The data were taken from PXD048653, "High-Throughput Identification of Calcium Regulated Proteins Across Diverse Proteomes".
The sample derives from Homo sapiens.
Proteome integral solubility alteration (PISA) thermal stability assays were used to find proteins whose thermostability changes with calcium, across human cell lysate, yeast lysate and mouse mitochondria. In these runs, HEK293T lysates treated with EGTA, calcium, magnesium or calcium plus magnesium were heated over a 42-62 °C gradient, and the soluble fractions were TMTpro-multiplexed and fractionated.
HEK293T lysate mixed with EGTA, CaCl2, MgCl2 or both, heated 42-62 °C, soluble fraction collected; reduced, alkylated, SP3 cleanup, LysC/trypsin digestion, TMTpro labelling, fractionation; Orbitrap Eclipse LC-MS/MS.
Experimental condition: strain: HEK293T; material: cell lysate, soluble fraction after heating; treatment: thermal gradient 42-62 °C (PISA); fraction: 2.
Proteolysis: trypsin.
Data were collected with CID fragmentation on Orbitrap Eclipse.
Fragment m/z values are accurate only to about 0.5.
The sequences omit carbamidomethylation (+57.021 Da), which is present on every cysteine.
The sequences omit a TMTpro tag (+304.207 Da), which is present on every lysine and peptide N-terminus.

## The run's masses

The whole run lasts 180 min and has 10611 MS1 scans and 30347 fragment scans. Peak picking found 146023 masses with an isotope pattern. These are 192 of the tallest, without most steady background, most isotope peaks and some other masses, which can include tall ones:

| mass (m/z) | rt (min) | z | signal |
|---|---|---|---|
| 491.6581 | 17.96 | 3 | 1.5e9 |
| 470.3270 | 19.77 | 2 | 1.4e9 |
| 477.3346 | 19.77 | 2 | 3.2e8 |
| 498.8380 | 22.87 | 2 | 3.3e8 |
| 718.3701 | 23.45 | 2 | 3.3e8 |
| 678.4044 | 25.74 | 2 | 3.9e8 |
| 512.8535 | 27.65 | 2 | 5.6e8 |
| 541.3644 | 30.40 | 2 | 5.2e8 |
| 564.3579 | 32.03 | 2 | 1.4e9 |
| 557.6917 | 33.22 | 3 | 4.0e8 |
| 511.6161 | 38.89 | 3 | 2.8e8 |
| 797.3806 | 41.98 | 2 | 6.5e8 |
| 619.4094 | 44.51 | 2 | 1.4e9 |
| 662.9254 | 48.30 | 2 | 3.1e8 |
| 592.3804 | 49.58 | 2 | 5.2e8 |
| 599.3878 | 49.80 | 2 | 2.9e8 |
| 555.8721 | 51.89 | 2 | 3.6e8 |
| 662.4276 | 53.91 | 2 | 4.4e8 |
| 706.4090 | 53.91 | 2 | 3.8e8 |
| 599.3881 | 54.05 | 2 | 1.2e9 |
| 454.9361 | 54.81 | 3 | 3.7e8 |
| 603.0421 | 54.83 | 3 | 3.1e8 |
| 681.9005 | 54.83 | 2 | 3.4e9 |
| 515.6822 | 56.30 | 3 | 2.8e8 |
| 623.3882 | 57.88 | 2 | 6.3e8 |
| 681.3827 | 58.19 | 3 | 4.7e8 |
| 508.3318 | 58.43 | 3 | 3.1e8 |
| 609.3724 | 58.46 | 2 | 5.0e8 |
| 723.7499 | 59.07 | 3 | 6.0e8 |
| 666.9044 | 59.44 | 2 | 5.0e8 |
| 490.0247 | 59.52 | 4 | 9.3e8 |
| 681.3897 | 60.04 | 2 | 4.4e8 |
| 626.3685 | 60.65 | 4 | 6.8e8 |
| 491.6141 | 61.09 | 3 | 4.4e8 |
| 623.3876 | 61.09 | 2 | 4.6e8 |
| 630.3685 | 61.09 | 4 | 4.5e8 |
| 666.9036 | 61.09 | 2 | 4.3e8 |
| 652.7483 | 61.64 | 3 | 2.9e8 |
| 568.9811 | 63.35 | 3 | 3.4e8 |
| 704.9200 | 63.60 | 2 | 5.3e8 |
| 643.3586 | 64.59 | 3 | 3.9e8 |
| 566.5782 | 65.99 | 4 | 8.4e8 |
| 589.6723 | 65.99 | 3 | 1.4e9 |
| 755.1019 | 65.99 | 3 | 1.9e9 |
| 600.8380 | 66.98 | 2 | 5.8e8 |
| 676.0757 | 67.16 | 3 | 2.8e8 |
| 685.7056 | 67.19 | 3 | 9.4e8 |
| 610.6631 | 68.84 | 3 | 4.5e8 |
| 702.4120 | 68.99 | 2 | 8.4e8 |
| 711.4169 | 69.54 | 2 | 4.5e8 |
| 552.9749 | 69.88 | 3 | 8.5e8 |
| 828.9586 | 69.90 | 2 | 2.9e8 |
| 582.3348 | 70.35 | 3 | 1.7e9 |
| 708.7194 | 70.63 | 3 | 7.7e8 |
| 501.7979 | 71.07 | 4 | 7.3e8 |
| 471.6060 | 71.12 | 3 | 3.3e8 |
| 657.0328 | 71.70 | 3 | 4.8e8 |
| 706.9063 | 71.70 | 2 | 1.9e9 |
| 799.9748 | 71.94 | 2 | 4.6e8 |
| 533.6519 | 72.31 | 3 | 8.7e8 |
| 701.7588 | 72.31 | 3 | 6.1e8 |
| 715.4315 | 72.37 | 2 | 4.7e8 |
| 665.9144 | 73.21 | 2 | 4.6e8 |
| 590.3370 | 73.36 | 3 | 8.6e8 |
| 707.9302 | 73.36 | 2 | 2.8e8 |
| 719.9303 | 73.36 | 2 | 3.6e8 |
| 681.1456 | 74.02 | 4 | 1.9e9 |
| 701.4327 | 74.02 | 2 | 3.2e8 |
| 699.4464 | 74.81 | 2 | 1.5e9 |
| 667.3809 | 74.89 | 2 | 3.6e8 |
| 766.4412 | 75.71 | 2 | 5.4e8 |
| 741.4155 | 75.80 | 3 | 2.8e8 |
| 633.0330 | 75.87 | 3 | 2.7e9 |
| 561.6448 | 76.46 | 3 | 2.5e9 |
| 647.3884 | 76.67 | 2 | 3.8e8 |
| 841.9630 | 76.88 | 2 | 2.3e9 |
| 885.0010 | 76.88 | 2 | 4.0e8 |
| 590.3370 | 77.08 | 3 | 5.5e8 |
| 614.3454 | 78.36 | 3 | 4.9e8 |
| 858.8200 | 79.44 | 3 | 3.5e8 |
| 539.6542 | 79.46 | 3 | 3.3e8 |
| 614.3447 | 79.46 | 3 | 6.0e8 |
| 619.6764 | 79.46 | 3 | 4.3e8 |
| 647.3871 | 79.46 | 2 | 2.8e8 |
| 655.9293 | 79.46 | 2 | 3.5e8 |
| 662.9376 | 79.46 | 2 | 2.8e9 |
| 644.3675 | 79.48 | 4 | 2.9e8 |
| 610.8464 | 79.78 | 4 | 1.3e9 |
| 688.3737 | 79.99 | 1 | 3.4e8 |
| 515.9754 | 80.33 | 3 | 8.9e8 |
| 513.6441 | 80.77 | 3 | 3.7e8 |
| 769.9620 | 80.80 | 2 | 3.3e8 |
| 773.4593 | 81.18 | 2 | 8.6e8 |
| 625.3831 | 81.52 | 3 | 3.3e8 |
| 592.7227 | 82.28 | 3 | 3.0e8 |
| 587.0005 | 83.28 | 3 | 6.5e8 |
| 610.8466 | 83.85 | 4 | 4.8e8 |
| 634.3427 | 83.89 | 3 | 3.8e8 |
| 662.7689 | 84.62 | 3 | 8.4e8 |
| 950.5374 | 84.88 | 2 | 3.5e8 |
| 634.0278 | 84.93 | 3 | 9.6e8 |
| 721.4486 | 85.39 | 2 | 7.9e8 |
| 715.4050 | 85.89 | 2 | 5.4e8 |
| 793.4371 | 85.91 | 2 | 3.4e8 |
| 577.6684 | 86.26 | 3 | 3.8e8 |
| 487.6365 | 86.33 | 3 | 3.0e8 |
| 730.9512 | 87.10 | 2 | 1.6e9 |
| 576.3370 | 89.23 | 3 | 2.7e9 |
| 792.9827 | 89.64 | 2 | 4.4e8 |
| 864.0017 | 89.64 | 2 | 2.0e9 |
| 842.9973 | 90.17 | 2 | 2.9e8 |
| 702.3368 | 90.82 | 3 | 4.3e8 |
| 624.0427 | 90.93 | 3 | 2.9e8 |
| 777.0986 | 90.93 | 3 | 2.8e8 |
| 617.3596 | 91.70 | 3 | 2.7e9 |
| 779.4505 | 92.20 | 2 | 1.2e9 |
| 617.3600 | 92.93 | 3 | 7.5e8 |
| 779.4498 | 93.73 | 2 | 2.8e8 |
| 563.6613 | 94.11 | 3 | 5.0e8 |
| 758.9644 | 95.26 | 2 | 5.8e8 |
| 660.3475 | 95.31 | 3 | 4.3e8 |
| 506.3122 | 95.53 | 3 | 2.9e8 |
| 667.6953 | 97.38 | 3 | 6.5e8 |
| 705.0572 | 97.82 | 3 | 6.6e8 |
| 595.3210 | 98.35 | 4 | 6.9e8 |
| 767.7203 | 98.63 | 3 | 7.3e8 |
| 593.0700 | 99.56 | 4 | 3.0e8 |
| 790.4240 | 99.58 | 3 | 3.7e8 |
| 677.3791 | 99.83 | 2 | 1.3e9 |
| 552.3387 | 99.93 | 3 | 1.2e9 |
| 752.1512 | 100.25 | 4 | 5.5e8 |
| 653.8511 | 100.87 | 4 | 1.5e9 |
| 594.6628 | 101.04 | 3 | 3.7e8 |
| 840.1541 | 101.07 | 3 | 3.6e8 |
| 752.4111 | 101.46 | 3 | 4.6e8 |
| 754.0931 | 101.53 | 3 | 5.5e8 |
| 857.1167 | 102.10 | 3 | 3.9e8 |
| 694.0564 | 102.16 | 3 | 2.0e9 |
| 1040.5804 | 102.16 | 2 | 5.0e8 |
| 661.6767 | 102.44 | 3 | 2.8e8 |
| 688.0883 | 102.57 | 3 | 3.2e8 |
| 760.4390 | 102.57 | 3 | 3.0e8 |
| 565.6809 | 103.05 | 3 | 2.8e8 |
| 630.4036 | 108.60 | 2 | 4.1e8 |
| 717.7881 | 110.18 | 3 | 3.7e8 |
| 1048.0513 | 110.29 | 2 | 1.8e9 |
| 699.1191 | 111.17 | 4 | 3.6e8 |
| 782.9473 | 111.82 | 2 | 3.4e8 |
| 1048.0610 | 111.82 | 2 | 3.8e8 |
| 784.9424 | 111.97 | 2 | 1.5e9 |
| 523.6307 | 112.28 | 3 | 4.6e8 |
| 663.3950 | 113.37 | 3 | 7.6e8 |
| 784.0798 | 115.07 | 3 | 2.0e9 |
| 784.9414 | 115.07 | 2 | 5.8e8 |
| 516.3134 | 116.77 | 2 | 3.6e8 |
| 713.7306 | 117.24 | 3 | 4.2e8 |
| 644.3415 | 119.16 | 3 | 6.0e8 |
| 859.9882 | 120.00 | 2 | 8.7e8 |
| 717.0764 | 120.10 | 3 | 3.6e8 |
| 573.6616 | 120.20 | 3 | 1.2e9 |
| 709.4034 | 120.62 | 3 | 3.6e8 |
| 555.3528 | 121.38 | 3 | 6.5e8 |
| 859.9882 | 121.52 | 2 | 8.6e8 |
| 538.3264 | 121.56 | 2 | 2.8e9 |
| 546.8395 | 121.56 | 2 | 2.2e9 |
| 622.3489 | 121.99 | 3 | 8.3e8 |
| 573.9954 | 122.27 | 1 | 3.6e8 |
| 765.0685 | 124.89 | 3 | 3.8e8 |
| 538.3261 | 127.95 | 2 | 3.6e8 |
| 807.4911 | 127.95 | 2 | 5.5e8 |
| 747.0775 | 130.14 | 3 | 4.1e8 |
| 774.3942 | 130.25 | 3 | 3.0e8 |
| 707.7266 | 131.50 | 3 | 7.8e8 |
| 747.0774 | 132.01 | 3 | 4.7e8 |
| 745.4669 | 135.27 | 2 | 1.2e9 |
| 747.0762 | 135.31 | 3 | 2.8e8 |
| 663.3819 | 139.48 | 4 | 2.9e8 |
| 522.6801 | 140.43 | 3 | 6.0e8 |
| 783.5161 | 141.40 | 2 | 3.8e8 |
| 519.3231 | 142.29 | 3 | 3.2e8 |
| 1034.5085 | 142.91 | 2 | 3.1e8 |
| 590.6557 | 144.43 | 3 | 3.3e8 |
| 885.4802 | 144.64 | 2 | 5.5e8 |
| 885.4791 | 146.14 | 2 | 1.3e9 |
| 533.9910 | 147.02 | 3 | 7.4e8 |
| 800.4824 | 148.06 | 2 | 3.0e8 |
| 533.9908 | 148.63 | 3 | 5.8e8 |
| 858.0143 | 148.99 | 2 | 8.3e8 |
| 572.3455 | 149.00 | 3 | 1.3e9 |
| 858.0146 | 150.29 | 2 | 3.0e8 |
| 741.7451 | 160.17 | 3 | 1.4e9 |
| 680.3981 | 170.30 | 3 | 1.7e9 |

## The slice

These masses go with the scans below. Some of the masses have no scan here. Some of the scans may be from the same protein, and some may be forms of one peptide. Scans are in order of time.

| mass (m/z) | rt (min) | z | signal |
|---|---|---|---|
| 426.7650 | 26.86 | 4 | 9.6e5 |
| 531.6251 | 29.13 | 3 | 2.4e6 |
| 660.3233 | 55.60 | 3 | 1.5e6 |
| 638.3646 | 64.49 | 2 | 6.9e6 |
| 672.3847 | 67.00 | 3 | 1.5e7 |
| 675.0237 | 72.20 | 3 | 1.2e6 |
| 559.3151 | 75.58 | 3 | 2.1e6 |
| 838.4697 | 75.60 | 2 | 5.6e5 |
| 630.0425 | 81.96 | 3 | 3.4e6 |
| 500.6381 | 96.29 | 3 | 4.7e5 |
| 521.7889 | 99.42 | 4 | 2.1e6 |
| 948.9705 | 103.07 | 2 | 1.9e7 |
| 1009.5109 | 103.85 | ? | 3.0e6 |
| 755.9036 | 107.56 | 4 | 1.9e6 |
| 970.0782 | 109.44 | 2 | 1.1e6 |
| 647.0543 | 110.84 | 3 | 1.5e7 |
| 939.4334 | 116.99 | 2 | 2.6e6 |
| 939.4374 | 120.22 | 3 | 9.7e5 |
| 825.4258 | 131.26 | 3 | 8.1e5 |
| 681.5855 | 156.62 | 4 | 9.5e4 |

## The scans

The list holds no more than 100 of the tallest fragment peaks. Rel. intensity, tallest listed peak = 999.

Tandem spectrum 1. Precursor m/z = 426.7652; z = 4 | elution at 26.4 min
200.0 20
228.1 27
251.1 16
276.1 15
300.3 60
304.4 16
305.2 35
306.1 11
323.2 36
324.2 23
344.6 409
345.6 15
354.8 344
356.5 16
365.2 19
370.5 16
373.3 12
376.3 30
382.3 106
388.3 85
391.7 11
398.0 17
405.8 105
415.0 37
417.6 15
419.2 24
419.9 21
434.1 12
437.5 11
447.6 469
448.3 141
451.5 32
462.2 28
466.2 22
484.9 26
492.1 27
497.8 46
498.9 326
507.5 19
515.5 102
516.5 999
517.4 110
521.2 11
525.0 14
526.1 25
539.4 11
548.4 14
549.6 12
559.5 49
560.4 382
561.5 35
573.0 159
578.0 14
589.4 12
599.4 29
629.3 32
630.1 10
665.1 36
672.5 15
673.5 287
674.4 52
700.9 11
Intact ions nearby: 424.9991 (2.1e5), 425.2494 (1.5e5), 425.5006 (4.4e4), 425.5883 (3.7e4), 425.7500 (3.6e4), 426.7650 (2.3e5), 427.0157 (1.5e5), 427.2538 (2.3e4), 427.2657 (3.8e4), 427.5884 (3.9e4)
Ion assignments:
  516.5 y6^2
  344.6 y6^3
  560.4 b3
  354.8 y3^2
  498.9 b7^2
  673.5 b4
  573.0 y7^2
  448.3 y5^2
  382.3 y7^3
  405.8 b5^2
  674.4 b4 M+1
  665.1 y9^2
  561.5 b3 M+1
  451.5 y1
  376.3 b1
Possible sequences:
1. AALLHGETRK 99%

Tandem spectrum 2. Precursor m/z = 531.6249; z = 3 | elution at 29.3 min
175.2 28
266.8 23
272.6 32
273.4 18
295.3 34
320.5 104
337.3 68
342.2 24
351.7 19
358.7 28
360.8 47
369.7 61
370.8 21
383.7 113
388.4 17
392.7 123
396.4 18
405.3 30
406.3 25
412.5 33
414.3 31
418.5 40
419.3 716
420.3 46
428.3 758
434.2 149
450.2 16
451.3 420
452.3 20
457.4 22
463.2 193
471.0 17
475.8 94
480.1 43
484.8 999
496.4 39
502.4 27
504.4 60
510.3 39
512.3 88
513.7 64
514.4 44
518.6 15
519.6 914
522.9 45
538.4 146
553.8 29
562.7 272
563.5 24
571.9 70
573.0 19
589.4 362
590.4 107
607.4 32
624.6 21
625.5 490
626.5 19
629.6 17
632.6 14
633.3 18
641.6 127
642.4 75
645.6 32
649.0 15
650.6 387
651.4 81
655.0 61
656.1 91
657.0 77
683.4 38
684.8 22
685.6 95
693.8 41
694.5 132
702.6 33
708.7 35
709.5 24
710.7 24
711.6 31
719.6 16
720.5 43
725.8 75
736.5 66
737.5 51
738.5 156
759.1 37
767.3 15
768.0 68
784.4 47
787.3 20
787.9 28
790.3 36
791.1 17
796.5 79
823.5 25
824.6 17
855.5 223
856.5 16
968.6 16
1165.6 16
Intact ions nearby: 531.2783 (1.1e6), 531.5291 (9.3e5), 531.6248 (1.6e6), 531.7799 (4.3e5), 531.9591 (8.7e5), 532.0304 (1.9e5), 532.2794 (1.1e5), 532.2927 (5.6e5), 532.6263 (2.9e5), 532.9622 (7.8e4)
Ion assignments:
  484.8 b6^2
  428.3 b5^2
  419.3 b5-H2O^2
  625.5 y3
  451.3 y1
  562.7 b8-H2O^2
  855.5 b5
  738.5 y4
  538.4 y2
  392.7 b4^2
  383.7 b4-H2O^2
  475.8 b6-H2O^2
  571.9 b8^2
  369.7 y4^2
  784.4 b4
  720.5 y4-H2O
  683.4 b3
  607.4 y3-H2O
  405.3 y5^2
  452.3 y1 M+1
  626.5 y3 M+1
  856.5 b5 M+1
Possible sequences:
1. CAM(ox)TALSSK 99%

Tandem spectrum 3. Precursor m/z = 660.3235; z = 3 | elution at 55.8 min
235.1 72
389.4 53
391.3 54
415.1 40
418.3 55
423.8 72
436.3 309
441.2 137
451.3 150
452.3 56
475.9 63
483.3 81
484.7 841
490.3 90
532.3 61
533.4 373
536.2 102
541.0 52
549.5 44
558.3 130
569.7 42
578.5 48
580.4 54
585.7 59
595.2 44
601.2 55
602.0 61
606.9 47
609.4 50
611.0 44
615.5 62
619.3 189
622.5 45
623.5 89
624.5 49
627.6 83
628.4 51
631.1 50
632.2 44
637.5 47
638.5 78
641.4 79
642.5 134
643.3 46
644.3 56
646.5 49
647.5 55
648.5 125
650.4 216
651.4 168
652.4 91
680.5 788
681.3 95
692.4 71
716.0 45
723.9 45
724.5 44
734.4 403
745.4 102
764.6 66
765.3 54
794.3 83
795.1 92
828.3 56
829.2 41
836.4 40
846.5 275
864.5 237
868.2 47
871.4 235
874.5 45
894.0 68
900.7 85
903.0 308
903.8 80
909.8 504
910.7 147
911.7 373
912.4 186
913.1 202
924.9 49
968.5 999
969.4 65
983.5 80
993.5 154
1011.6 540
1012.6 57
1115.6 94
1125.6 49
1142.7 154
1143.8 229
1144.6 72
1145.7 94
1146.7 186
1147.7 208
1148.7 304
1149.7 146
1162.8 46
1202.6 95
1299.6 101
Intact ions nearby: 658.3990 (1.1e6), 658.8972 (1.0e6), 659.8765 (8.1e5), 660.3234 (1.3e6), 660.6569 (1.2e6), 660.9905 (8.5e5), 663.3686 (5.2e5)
Ion assignments:
  968.5 y8
  484.7 y8^2
  680.5 b4
  1011.6 b7
  734.4 y6
  533.4 b3
  436.3 y7^2
  903.0 b14^2
  846.5 b6-H2O
  864.5 b6
  871.4 y7
  650.4 y11^2
  619.3 y5
  993.5 b7-H2O
  558.3 y9^2
  745.4 b11^2
  1299.6 y11
  681.3 b4 M+1
  1202.6 y10
  1115.6 y9
  795.1 b12^2
  490.3 y4
  623.5 b9^2
  483.3 y12^3
  969.4 y8 M+1
  602.0 y10^2
  1012.6 b7 M+1
  391.3 y3
  723.9 y12^2
Possible sequences:
1. GGNFPSFPHDEVTDR 99%

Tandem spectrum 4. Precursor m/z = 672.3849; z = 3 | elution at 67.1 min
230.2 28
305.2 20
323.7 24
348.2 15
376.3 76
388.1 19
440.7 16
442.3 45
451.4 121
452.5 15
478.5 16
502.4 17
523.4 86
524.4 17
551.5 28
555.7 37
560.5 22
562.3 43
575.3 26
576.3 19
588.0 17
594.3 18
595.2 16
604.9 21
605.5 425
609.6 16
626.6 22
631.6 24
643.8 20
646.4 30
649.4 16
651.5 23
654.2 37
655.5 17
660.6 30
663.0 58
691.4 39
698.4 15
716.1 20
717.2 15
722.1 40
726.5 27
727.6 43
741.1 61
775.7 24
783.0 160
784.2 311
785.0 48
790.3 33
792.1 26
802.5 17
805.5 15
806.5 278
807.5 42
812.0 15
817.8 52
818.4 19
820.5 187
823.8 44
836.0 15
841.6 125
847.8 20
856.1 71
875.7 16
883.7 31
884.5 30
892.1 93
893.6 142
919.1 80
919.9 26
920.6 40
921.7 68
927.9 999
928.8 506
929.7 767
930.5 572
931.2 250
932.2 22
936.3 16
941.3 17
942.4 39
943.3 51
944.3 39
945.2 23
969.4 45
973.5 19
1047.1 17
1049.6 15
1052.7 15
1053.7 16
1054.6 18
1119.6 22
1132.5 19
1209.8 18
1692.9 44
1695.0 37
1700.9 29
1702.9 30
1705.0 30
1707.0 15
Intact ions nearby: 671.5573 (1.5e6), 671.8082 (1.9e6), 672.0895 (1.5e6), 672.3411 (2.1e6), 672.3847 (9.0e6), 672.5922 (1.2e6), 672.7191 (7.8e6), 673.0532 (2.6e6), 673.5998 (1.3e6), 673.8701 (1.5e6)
Ion assignments:
  605.5 y4^2
  806.5 b4
  820.5 y7^2
  783.0 b7^2
  451.4 y1
  376.3 b1
  663.0 y5^2
  969.4 b5
  727.6 y6^2
  562.3 b2
  807.5 b4 M+1
  691.4 b3
  883.7 y2
  1209.8 y4
  452.5 y1 M+1
Possible sequences:
1. AWEDYYKK 99%

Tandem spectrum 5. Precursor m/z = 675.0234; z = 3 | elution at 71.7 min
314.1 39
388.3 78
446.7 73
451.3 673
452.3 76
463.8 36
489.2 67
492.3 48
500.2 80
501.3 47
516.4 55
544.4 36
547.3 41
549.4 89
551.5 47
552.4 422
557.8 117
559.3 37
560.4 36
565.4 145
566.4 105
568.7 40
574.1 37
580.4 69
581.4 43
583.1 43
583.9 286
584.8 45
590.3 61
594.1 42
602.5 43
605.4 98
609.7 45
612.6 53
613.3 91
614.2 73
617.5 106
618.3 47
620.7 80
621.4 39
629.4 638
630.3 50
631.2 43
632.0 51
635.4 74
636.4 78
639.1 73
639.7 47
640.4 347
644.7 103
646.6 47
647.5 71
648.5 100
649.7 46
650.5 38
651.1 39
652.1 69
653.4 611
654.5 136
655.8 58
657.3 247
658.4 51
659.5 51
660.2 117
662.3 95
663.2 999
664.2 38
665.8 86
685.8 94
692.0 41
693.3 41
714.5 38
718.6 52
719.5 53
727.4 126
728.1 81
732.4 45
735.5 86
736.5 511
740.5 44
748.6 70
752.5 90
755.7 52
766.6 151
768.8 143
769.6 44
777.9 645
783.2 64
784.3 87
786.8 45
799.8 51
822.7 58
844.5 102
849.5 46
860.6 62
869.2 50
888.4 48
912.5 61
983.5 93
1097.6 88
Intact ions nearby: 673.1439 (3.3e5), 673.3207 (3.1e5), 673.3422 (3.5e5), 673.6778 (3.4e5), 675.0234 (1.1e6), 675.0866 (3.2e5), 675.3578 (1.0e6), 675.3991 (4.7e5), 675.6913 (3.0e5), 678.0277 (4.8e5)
Ion assignments:
  451.3 y1
  777.9 b12-H2O^2
  629.4 b9^2
  653.4 y3
  736.5 b11^2
  552.4 y2
  766.6 y4
  654.5 y3 M+1
  727.4 b11-H2O^2
  605.4 b4
  685.8 b10^2
  983.5 b7
  752.5 b5
  549.4 b8^2
  1097.6 b8
  452.3 y1 M+1
  912.5 b6
Possible sequences:
1. GSGVFCANCLTTK 99%

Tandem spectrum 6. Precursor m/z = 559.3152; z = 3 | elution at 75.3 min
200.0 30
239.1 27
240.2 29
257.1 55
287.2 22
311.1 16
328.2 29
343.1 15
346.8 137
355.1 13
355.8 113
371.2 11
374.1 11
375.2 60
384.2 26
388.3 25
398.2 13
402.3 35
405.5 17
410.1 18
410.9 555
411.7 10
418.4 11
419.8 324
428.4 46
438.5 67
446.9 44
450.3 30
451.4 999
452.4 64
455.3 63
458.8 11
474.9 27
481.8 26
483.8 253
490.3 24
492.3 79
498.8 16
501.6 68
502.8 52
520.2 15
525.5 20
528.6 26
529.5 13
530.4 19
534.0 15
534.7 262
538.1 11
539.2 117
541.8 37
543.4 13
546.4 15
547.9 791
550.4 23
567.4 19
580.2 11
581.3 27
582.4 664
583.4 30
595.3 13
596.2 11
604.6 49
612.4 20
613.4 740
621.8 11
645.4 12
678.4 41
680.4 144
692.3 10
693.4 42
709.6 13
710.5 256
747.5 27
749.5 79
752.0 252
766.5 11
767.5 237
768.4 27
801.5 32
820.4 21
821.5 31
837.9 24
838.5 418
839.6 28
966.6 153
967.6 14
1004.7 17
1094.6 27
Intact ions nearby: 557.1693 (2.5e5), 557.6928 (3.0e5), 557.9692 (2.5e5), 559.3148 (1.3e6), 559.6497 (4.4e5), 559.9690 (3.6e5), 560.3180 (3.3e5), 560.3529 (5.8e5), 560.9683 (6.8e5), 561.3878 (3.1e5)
Ion assignments:
  451.4 y1
  547.9 b7^2
  582.4 y2
  410.9 b5-H2O^2
  838.5 y4 or b5
  419.8 y4^2 or b5^2
  710.5 y3
  483.8 b6^2
  767.5 b4
  966.6 b6
  680.4 b3
  355.8 y3^2
  749.5 b4-H2O
  455.3 y5^2
  375.2 b4-H2O^2
  693.4 y3-NH3
  583.4 y2 M+1
  768.4 b4 M+1
  1094.6 b7
  967.6 b6 M+1
Possible sequences:
1. FDLSAQQMK 99%

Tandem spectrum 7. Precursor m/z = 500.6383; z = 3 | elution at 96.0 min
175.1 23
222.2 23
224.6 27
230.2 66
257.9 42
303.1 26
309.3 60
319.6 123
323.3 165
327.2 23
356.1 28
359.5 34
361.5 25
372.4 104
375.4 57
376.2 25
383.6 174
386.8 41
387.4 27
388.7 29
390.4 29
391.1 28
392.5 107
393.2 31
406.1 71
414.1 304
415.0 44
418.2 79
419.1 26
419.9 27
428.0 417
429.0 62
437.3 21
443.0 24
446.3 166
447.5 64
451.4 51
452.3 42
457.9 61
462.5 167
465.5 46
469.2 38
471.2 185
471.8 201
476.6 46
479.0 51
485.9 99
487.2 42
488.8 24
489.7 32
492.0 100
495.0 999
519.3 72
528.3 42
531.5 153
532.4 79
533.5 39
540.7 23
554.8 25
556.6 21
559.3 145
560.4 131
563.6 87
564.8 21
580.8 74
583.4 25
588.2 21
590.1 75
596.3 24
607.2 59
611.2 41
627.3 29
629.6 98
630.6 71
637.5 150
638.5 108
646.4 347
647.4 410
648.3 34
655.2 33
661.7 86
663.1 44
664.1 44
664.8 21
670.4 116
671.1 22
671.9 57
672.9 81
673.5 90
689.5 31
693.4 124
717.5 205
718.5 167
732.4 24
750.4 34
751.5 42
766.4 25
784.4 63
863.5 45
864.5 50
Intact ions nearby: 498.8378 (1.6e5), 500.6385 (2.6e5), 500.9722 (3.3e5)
Ion assignments:
  495.0 p-H2O^3
  428.0 b4^2
  646.4 y6
  717.5 b3
  471.2 b5^2
  462.5 b5-H2O^2
  446.3 y4
  531.5 b2
  559.3 y5
  392.5 y7^2
  563.6 b7^2
  175.1 y1
Possible sequences:
1. ILWHSLALSR 99%

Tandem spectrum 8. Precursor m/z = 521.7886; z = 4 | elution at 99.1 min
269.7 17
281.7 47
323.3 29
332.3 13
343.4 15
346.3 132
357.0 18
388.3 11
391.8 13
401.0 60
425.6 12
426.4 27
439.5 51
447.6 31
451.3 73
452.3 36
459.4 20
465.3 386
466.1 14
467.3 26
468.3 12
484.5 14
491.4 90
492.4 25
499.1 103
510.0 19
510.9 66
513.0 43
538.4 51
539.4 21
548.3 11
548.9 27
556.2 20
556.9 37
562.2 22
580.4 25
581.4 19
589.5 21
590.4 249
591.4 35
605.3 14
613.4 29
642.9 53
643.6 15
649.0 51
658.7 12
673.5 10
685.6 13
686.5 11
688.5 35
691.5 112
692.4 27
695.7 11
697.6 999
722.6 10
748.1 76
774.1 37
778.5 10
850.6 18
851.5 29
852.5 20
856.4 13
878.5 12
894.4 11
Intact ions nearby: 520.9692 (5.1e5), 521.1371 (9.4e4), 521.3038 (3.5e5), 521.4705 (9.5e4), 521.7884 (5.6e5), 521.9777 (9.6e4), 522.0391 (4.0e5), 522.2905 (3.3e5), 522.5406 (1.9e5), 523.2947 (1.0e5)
Ion assignments:
  697.6 y12^2
  465.3 y12^3
  590.4 b2
  346.3 b3^2
  691.5 b3
  499.1 y13^3
  491.4 b1
  748.1 y13^2
  642.9 b9^2
  649.0 y11^2
  538.4 y4
  774.1 b11^2
  591.4 b2 M+1
  613.4 y10^2
  692.4 b3 M+1
  492.4 b1 M+1
  539.4 y4 M+1
Possible sequences:
1. WVTPAGRPDFDHLLR 99%

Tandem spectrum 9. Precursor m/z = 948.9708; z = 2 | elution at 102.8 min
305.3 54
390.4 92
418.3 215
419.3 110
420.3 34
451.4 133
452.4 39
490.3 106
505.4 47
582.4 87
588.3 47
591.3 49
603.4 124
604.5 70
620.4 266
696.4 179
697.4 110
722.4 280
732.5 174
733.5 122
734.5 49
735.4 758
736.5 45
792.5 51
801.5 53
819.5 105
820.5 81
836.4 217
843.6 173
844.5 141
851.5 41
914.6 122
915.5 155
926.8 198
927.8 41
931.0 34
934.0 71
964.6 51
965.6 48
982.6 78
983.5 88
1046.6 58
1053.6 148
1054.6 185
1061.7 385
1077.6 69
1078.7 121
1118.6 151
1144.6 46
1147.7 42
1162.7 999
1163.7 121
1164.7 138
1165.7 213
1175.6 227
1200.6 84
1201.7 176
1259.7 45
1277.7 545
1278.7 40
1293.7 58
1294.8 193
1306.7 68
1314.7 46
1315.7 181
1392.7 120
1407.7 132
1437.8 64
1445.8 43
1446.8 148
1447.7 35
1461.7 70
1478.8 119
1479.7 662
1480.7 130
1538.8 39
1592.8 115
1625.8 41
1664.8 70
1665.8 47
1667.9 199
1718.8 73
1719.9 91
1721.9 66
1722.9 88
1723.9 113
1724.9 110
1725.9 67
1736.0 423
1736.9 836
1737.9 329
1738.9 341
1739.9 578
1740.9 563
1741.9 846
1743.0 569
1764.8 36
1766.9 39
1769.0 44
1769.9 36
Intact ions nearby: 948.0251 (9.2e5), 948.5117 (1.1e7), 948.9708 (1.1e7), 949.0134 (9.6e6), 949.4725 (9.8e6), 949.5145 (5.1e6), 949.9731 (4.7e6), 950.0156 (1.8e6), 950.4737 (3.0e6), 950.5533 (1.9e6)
Ion assignments:
  1162.7 y10
  735.4 b4
  1479.7 y13
  1277.7 y11
  1061.7 y9
  722.4 y6
  620.4 b3
  1175.6 b8
  836.4 b5
  418.3 b1
  915.5 b6-H2O
  1480.7 y13 M+1
  1163.7 y10 M+1
  1392.7 y12
  1723.9 b13 M+1
  390.4 a1
  1722.9 b13
  1461.7 y13-H2O
  1306.7 b9
  1437.8 b10
  1046.6 b7
  964.6 y8
  591.3 y5
  505.4 b2
  1144.6 y10-H2O
  1259.7 y11-H2O
  736.5 b4 M+1
  1147.7 a8
  1625.8 b12
  851.5 y7
  1538.8 b11
Possible sequences:
1. ISDDTPLEMMTSPR 99%

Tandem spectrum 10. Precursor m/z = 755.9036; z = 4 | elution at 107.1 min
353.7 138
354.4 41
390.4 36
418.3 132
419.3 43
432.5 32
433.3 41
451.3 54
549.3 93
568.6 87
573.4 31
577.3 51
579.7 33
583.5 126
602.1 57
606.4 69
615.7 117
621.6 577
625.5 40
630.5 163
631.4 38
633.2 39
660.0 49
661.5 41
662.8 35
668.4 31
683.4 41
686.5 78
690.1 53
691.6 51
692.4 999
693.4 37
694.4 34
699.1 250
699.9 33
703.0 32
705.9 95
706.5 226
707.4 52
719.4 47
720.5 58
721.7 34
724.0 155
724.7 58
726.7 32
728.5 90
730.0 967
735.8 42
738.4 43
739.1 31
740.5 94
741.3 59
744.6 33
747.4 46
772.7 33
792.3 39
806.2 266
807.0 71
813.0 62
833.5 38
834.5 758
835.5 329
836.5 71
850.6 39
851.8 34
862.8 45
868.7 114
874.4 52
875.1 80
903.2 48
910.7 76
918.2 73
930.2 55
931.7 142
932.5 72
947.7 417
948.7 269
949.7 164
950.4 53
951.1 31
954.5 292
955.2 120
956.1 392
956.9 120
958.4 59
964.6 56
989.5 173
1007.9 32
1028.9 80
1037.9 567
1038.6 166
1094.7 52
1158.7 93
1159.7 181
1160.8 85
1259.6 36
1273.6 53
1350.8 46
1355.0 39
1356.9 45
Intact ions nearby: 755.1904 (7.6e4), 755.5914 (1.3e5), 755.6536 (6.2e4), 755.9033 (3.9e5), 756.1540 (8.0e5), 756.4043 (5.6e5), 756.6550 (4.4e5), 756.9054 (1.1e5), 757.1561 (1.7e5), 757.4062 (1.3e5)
Ion assignments:
  692.4 y16^3
  730.0 y17^3
  834.5 b5
  621.6 y14^3
  1037.9 y16^2
  947.7 b6
  835.5 b5 M+1
  948.7 b6 M+1
  806.2 y11^2
  699.1 y9^2
  706.5 y3
  1159.7 b8
  630.5 y8^2
  931.7 y14^2
  353.7 y3^2
  418.3 b1
  583.5 y12^3
  868.7 y21^3
  705.9 b11^2
  549.3 b2
  1160.8 b8 M+1
  606.4 b3
  813.0 b13^2
  707.4 y3 M+1
  719.4 b4
  419.3 b1 M+1
  390.4 a1
Possible sequences:
1. IMGLDLPDGGHLTHGYMSDVKR 99%

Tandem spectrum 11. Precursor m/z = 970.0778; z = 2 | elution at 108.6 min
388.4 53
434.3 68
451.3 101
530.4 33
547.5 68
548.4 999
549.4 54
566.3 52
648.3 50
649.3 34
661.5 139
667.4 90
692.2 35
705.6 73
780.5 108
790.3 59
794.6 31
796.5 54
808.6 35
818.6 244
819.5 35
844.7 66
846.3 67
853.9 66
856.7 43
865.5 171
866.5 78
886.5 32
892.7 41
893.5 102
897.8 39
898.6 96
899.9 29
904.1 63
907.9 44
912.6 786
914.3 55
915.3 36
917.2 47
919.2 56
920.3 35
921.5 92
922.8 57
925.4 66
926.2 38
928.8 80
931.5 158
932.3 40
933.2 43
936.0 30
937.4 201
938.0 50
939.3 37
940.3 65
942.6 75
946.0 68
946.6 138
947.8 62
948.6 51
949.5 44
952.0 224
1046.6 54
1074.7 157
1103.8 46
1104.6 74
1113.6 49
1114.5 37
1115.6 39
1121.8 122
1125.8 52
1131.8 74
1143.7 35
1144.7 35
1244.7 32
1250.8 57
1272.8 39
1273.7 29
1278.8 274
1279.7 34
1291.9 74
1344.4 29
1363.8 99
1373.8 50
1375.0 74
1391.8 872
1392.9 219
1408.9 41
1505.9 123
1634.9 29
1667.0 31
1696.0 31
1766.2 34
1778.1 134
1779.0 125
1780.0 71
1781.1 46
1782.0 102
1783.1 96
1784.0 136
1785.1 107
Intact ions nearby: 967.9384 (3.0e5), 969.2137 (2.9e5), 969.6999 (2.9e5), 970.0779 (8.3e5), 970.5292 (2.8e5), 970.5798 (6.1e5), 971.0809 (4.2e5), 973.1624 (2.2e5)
Ion assignments:
  548.4 y2
  1391.8 b10
  1278.8 b9
  818.6 b5
  1392.9 y10
  865.5 y5
  1074.7 b7
  661.5 y3
  946.6 b6
  1505.9 y11
  1121.8 y7
  451.3 y1
  866.5 y5 M+1
  1291.9 y9
  1104.6 y7-NH3
  1131.8 b8
  705.6 b4
  547.5 b2
  434.3 b1
  947.8 b6 M+1
  1250.8 a9
  1046.6 a7
  549.4 y2 M+1
  1373.8 b10-H2O
  1113.6 b8-H2O
  1114.5 b8-H2O M+1
  819.5 b5 M+1
  808.6 y4
  1279.7 b9 M+1
Possible sequences:
1. ELTGIQQGFLPK 99%

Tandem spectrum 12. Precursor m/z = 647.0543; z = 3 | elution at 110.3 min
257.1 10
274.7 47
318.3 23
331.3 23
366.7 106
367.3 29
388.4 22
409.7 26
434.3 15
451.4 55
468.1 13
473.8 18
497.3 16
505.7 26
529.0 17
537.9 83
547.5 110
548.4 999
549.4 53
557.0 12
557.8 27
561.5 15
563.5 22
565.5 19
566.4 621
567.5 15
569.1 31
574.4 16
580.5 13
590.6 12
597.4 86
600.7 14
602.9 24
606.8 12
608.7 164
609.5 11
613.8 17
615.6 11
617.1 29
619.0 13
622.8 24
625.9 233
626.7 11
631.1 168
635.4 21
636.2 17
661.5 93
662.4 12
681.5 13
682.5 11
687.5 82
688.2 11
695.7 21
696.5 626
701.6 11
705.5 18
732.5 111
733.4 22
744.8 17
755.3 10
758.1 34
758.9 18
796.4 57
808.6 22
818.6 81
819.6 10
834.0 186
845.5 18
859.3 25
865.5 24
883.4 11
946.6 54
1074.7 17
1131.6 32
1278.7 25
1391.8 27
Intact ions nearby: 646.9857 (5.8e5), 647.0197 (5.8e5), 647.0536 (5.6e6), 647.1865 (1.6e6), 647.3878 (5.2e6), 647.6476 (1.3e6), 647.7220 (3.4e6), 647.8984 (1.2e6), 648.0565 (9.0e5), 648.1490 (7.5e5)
The same neutral mass as scan 11, at another charge, but 2 min later. The peaks in common include that scan's b8, b9, b10, y1, y2, y3, y4 and y5.
Ion assignments:
  548.4 y2
  696.5 b10^2
  566.4 b8^2
  631.1 b9-H2O^2
  547.5 b2
  661.5 y3
  537.9 b7^2
  687.5 b10-H2O^2 or b4-H2O
  818.6 b5
  451.4 y1
  946.6 b6
  549.4 y2 M+1
  1131.6 b8
  1391.8 b10
  1278.7 b9
  865.5 y5
  331.3 y3^2
  808.6 y4
  662.4 y3 M+1
  819.6 b5 M+1
Possible sequences:
1. ELTGIQQGFLPK 99%

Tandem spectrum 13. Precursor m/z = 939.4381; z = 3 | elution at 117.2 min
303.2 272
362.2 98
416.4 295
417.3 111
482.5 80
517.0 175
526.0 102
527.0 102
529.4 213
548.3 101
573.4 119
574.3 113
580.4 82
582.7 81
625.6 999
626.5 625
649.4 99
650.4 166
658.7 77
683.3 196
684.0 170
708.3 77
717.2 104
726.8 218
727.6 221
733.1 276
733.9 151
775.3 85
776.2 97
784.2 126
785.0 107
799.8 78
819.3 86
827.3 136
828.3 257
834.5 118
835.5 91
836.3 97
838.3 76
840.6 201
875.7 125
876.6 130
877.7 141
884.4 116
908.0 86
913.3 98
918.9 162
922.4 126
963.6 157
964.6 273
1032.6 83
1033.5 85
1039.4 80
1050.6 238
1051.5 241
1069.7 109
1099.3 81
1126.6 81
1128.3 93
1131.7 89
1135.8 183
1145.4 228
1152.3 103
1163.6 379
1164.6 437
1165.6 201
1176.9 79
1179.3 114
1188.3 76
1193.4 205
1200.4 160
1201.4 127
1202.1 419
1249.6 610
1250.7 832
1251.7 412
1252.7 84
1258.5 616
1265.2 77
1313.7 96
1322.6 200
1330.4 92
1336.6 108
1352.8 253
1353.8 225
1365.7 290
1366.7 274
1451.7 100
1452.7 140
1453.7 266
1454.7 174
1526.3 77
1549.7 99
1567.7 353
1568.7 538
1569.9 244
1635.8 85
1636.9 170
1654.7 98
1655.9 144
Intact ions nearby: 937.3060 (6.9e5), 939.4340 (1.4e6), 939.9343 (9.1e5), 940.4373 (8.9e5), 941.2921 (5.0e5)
Ion assignments:
  625.6 y9^2 or b9^2
  1250.7 b9
  1249.6 y9
  1251.7 b9 M+1
  1163.6 b8
  1567.7 b12
  416.4 y3
  1365.7 b10
  1366.7 b10 M+1
  303.2 y2
  1050.6 b7
  726.8 b11^2 or y11^2
  529.4 y4
  683.3 b10^2 or y10^2
  963.6 b6
  1452.7 b11
  827.3 y13^2
  876.6 y6
  834.5 b5
  884.4 y14^2
  417.3 y3 M+1
  548.3 b2
  1451.7 y11
  649.4 b3
  362.2 b1
  1033.5 b7-NH3
Possible sequences:
1. GWTGQESLSDSDPEM(ox)W(diox)ELLQR 85%

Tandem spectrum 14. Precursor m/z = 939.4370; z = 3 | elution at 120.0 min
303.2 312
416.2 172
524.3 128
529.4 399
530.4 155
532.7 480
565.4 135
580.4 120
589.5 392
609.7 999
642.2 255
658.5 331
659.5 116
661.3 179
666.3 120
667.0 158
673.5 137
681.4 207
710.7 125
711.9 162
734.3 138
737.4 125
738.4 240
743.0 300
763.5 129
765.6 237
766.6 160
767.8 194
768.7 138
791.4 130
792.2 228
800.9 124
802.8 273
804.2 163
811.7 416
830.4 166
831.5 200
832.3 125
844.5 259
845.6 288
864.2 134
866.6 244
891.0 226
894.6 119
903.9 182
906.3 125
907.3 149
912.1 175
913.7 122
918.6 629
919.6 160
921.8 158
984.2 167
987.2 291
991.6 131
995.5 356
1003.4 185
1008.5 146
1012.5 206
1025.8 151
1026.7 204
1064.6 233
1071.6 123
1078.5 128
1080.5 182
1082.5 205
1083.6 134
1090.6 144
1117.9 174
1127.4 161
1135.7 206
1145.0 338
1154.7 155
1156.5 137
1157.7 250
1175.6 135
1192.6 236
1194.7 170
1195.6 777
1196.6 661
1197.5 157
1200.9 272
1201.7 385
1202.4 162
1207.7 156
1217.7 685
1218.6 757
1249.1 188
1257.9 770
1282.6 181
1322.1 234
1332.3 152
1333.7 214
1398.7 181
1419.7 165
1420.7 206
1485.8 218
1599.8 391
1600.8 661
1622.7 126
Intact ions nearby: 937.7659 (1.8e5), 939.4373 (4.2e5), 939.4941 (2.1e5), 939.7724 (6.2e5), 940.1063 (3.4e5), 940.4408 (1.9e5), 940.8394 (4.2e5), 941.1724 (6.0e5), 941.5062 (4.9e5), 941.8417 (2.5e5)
Same precursor as scan 13, but 3 min later. A modification may sit on another residue here, which would move the fragments between the two sites. Shared peaks include scan 13's y2, y3 and y4.
Ion assignments:
  1195.6 b8
  1257.9 b19^2
  1217.7 y9
  1196.6 b8 M+1
  811.7 y13^2
  529.4 y4
  1599.8 b12
  995.5 b6
  658.5 y5
  303.2 y2
  743.0 b11^2
  987.2 b15^2
  844.5 y6
  866.6 b5
  738.4 b4
  681.4 b3
  1135.7 b17-H2O^2
  1082.5 b7
  767.8 y12^2
  1282.6 b9
  416.2 y3
  1419.7 y11
  667.0 y10^2
  530.4 y4 M+1
  1083.6 b7 M+1
  991.6 y7
  791.4 b12-H2O^2
  580.4 b2
  659.5 y5 M+1
Possible sequences:
1. GW(diox)TGQESLSDSDPEM(ox)WELLQR 85%

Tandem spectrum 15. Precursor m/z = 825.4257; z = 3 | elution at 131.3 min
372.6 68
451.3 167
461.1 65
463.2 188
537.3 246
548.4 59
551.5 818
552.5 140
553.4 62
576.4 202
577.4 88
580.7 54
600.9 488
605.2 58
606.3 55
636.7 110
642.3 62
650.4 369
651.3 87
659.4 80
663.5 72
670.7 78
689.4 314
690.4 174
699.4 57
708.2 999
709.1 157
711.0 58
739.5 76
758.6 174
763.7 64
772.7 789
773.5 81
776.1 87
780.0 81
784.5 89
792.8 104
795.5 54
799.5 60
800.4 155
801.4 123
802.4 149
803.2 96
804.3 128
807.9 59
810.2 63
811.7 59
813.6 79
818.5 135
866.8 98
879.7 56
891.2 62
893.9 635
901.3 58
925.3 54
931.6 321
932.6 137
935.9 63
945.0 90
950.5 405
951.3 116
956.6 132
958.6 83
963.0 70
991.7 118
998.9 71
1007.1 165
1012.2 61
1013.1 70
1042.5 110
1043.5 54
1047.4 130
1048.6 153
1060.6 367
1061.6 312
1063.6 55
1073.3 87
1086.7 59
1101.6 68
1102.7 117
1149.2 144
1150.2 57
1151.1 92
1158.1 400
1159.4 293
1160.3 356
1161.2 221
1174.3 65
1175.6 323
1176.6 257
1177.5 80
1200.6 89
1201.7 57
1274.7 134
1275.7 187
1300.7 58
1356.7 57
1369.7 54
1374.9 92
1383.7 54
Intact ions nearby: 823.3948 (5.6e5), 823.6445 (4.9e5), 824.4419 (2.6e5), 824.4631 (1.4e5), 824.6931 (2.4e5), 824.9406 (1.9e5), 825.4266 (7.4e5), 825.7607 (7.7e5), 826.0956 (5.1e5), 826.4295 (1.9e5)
Ion assignments:
  708.2 b10^2
  551.5 b7^2
  772.7 b11^2
  893.9 b13^2
  600.9 b8^2
  650.4 b9^2
  1060.6 y8
  1175.6 y9
  931.6 y7
  689.4 y5
  1061.6 y8 M+1
  1176.6 y9 M+1
  576.4 y4
  463.2 y3
  690.4 y5 M+1
  451.3 b5^2
  800.4 y6-H2O
  932.6 y7 M+1
  818.5 y6
  1274.7 y10
  1200.6 b8
  577.4 y4 M+1
  1101.6 b7
  1086.7 b16^2
  1201.7 b8 M+1
Possible sequences:
1. RYYGGAEVVDEIELLCQR 99%

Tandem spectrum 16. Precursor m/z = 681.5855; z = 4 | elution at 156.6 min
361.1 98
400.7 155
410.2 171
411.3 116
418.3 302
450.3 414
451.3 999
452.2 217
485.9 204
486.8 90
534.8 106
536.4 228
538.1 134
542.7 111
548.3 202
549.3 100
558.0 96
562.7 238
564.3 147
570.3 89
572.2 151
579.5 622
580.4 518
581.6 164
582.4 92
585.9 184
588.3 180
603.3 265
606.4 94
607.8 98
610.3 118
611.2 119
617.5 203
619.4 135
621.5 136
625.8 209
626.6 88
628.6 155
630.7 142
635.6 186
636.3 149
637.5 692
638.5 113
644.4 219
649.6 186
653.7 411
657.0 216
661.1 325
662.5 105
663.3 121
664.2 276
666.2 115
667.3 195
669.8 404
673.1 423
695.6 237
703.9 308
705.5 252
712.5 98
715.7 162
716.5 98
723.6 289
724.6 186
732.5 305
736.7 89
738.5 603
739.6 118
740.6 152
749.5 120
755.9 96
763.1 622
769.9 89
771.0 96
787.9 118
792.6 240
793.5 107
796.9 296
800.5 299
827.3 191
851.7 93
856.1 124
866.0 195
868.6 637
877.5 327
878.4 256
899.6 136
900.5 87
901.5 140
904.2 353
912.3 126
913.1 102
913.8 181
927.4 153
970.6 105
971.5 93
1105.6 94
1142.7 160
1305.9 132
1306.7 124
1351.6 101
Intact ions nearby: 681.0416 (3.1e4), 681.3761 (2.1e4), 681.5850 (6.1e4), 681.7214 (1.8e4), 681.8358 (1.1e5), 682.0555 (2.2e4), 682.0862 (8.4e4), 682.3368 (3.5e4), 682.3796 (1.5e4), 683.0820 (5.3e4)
Ion assignments:
  763.1 y12^2
  673.1 b10-H2O^2
  877.5 y14^2
  418.3 b1
  800.5 b5
  628.6 b3
  899.6 b6
  610.3 y5
  970.6 b7
  607.8 y10^2
  900.5 b6 M+1
Possible sequences:
1. LPIGDVATQYFADRDM(ox)FCAGR 99%

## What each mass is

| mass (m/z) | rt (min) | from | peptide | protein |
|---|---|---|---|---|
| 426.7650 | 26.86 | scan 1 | AALLHGETRK | RPP30 |
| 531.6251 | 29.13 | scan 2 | CAM(ox)TALSSK | CCT7 |
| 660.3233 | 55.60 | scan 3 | GGNFPSFPHDEVTDR | TRPS1 |
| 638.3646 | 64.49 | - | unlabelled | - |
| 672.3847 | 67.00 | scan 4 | AWEDYYKK | FUBP3 |
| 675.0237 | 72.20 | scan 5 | GSGVFCANCLTTK | TRPS1 |
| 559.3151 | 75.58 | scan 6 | FDLSAQQMK | BBS5 |
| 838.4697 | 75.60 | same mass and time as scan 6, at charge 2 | FDLSAQQMK | BBS5 |
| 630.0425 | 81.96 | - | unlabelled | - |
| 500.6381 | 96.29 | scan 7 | ILWHSLALSR | BBS5 |
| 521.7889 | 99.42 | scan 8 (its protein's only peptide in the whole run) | WVTPAGRPDFDHLLR | JMJD4 (rests on one peptide) |
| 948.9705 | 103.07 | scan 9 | ISDDTPLEMMTSPR | BCAS3 |
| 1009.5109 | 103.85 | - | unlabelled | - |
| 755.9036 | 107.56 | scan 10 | IMGLDLPDGGHLTHGYMSDVKR | SHMT2 |
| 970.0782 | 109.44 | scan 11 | ELTGIQQGFLPK | BAG1 |
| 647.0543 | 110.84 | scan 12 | ELTGIQQGFLPK | BAG1 |
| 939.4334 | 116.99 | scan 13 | GWTGQESLSDSDPEM(ox)W(diox)ELLQR | SHMT2 |
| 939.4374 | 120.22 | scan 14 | GW(diox)TGQESLSDSDPEM(ox)WELLQR | SHMT2 |
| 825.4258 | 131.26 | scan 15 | RYYGGAEVVDEIELLCQR | SHMT2 |
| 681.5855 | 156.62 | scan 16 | LPIGDVATQYFADRDM(ox)FCAGR | CCT7 |

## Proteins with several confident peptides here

- Scans 2 and 16: 2 peptides of T-complex protein 1 subunit eta (CCT7, Q99832). These scans cover residues 158-166 and 293-313 of its 543 residues.
- Scans 3 and 5: 2 peptides of Zinc finger transcription factor Trps1 (TRPS1, Q9UHF7). These scans cover residues 94-108 and 891-903 of its 1281 residues.
- Scans 6 and 7: 2 peptides of BBSome complex member BBS5 (BBS5, Q8N3I7). These scans cover residues 15-23 and 57-66 of its 341 residues.
- Scans 10, 13, 14 and 15: 3 peptides of Serine hydroxymethyltransferase, mitochondrial (SHMT2, P34897). These scans cover residues 42-62, 104-121 and 161-182 of its 504 residues.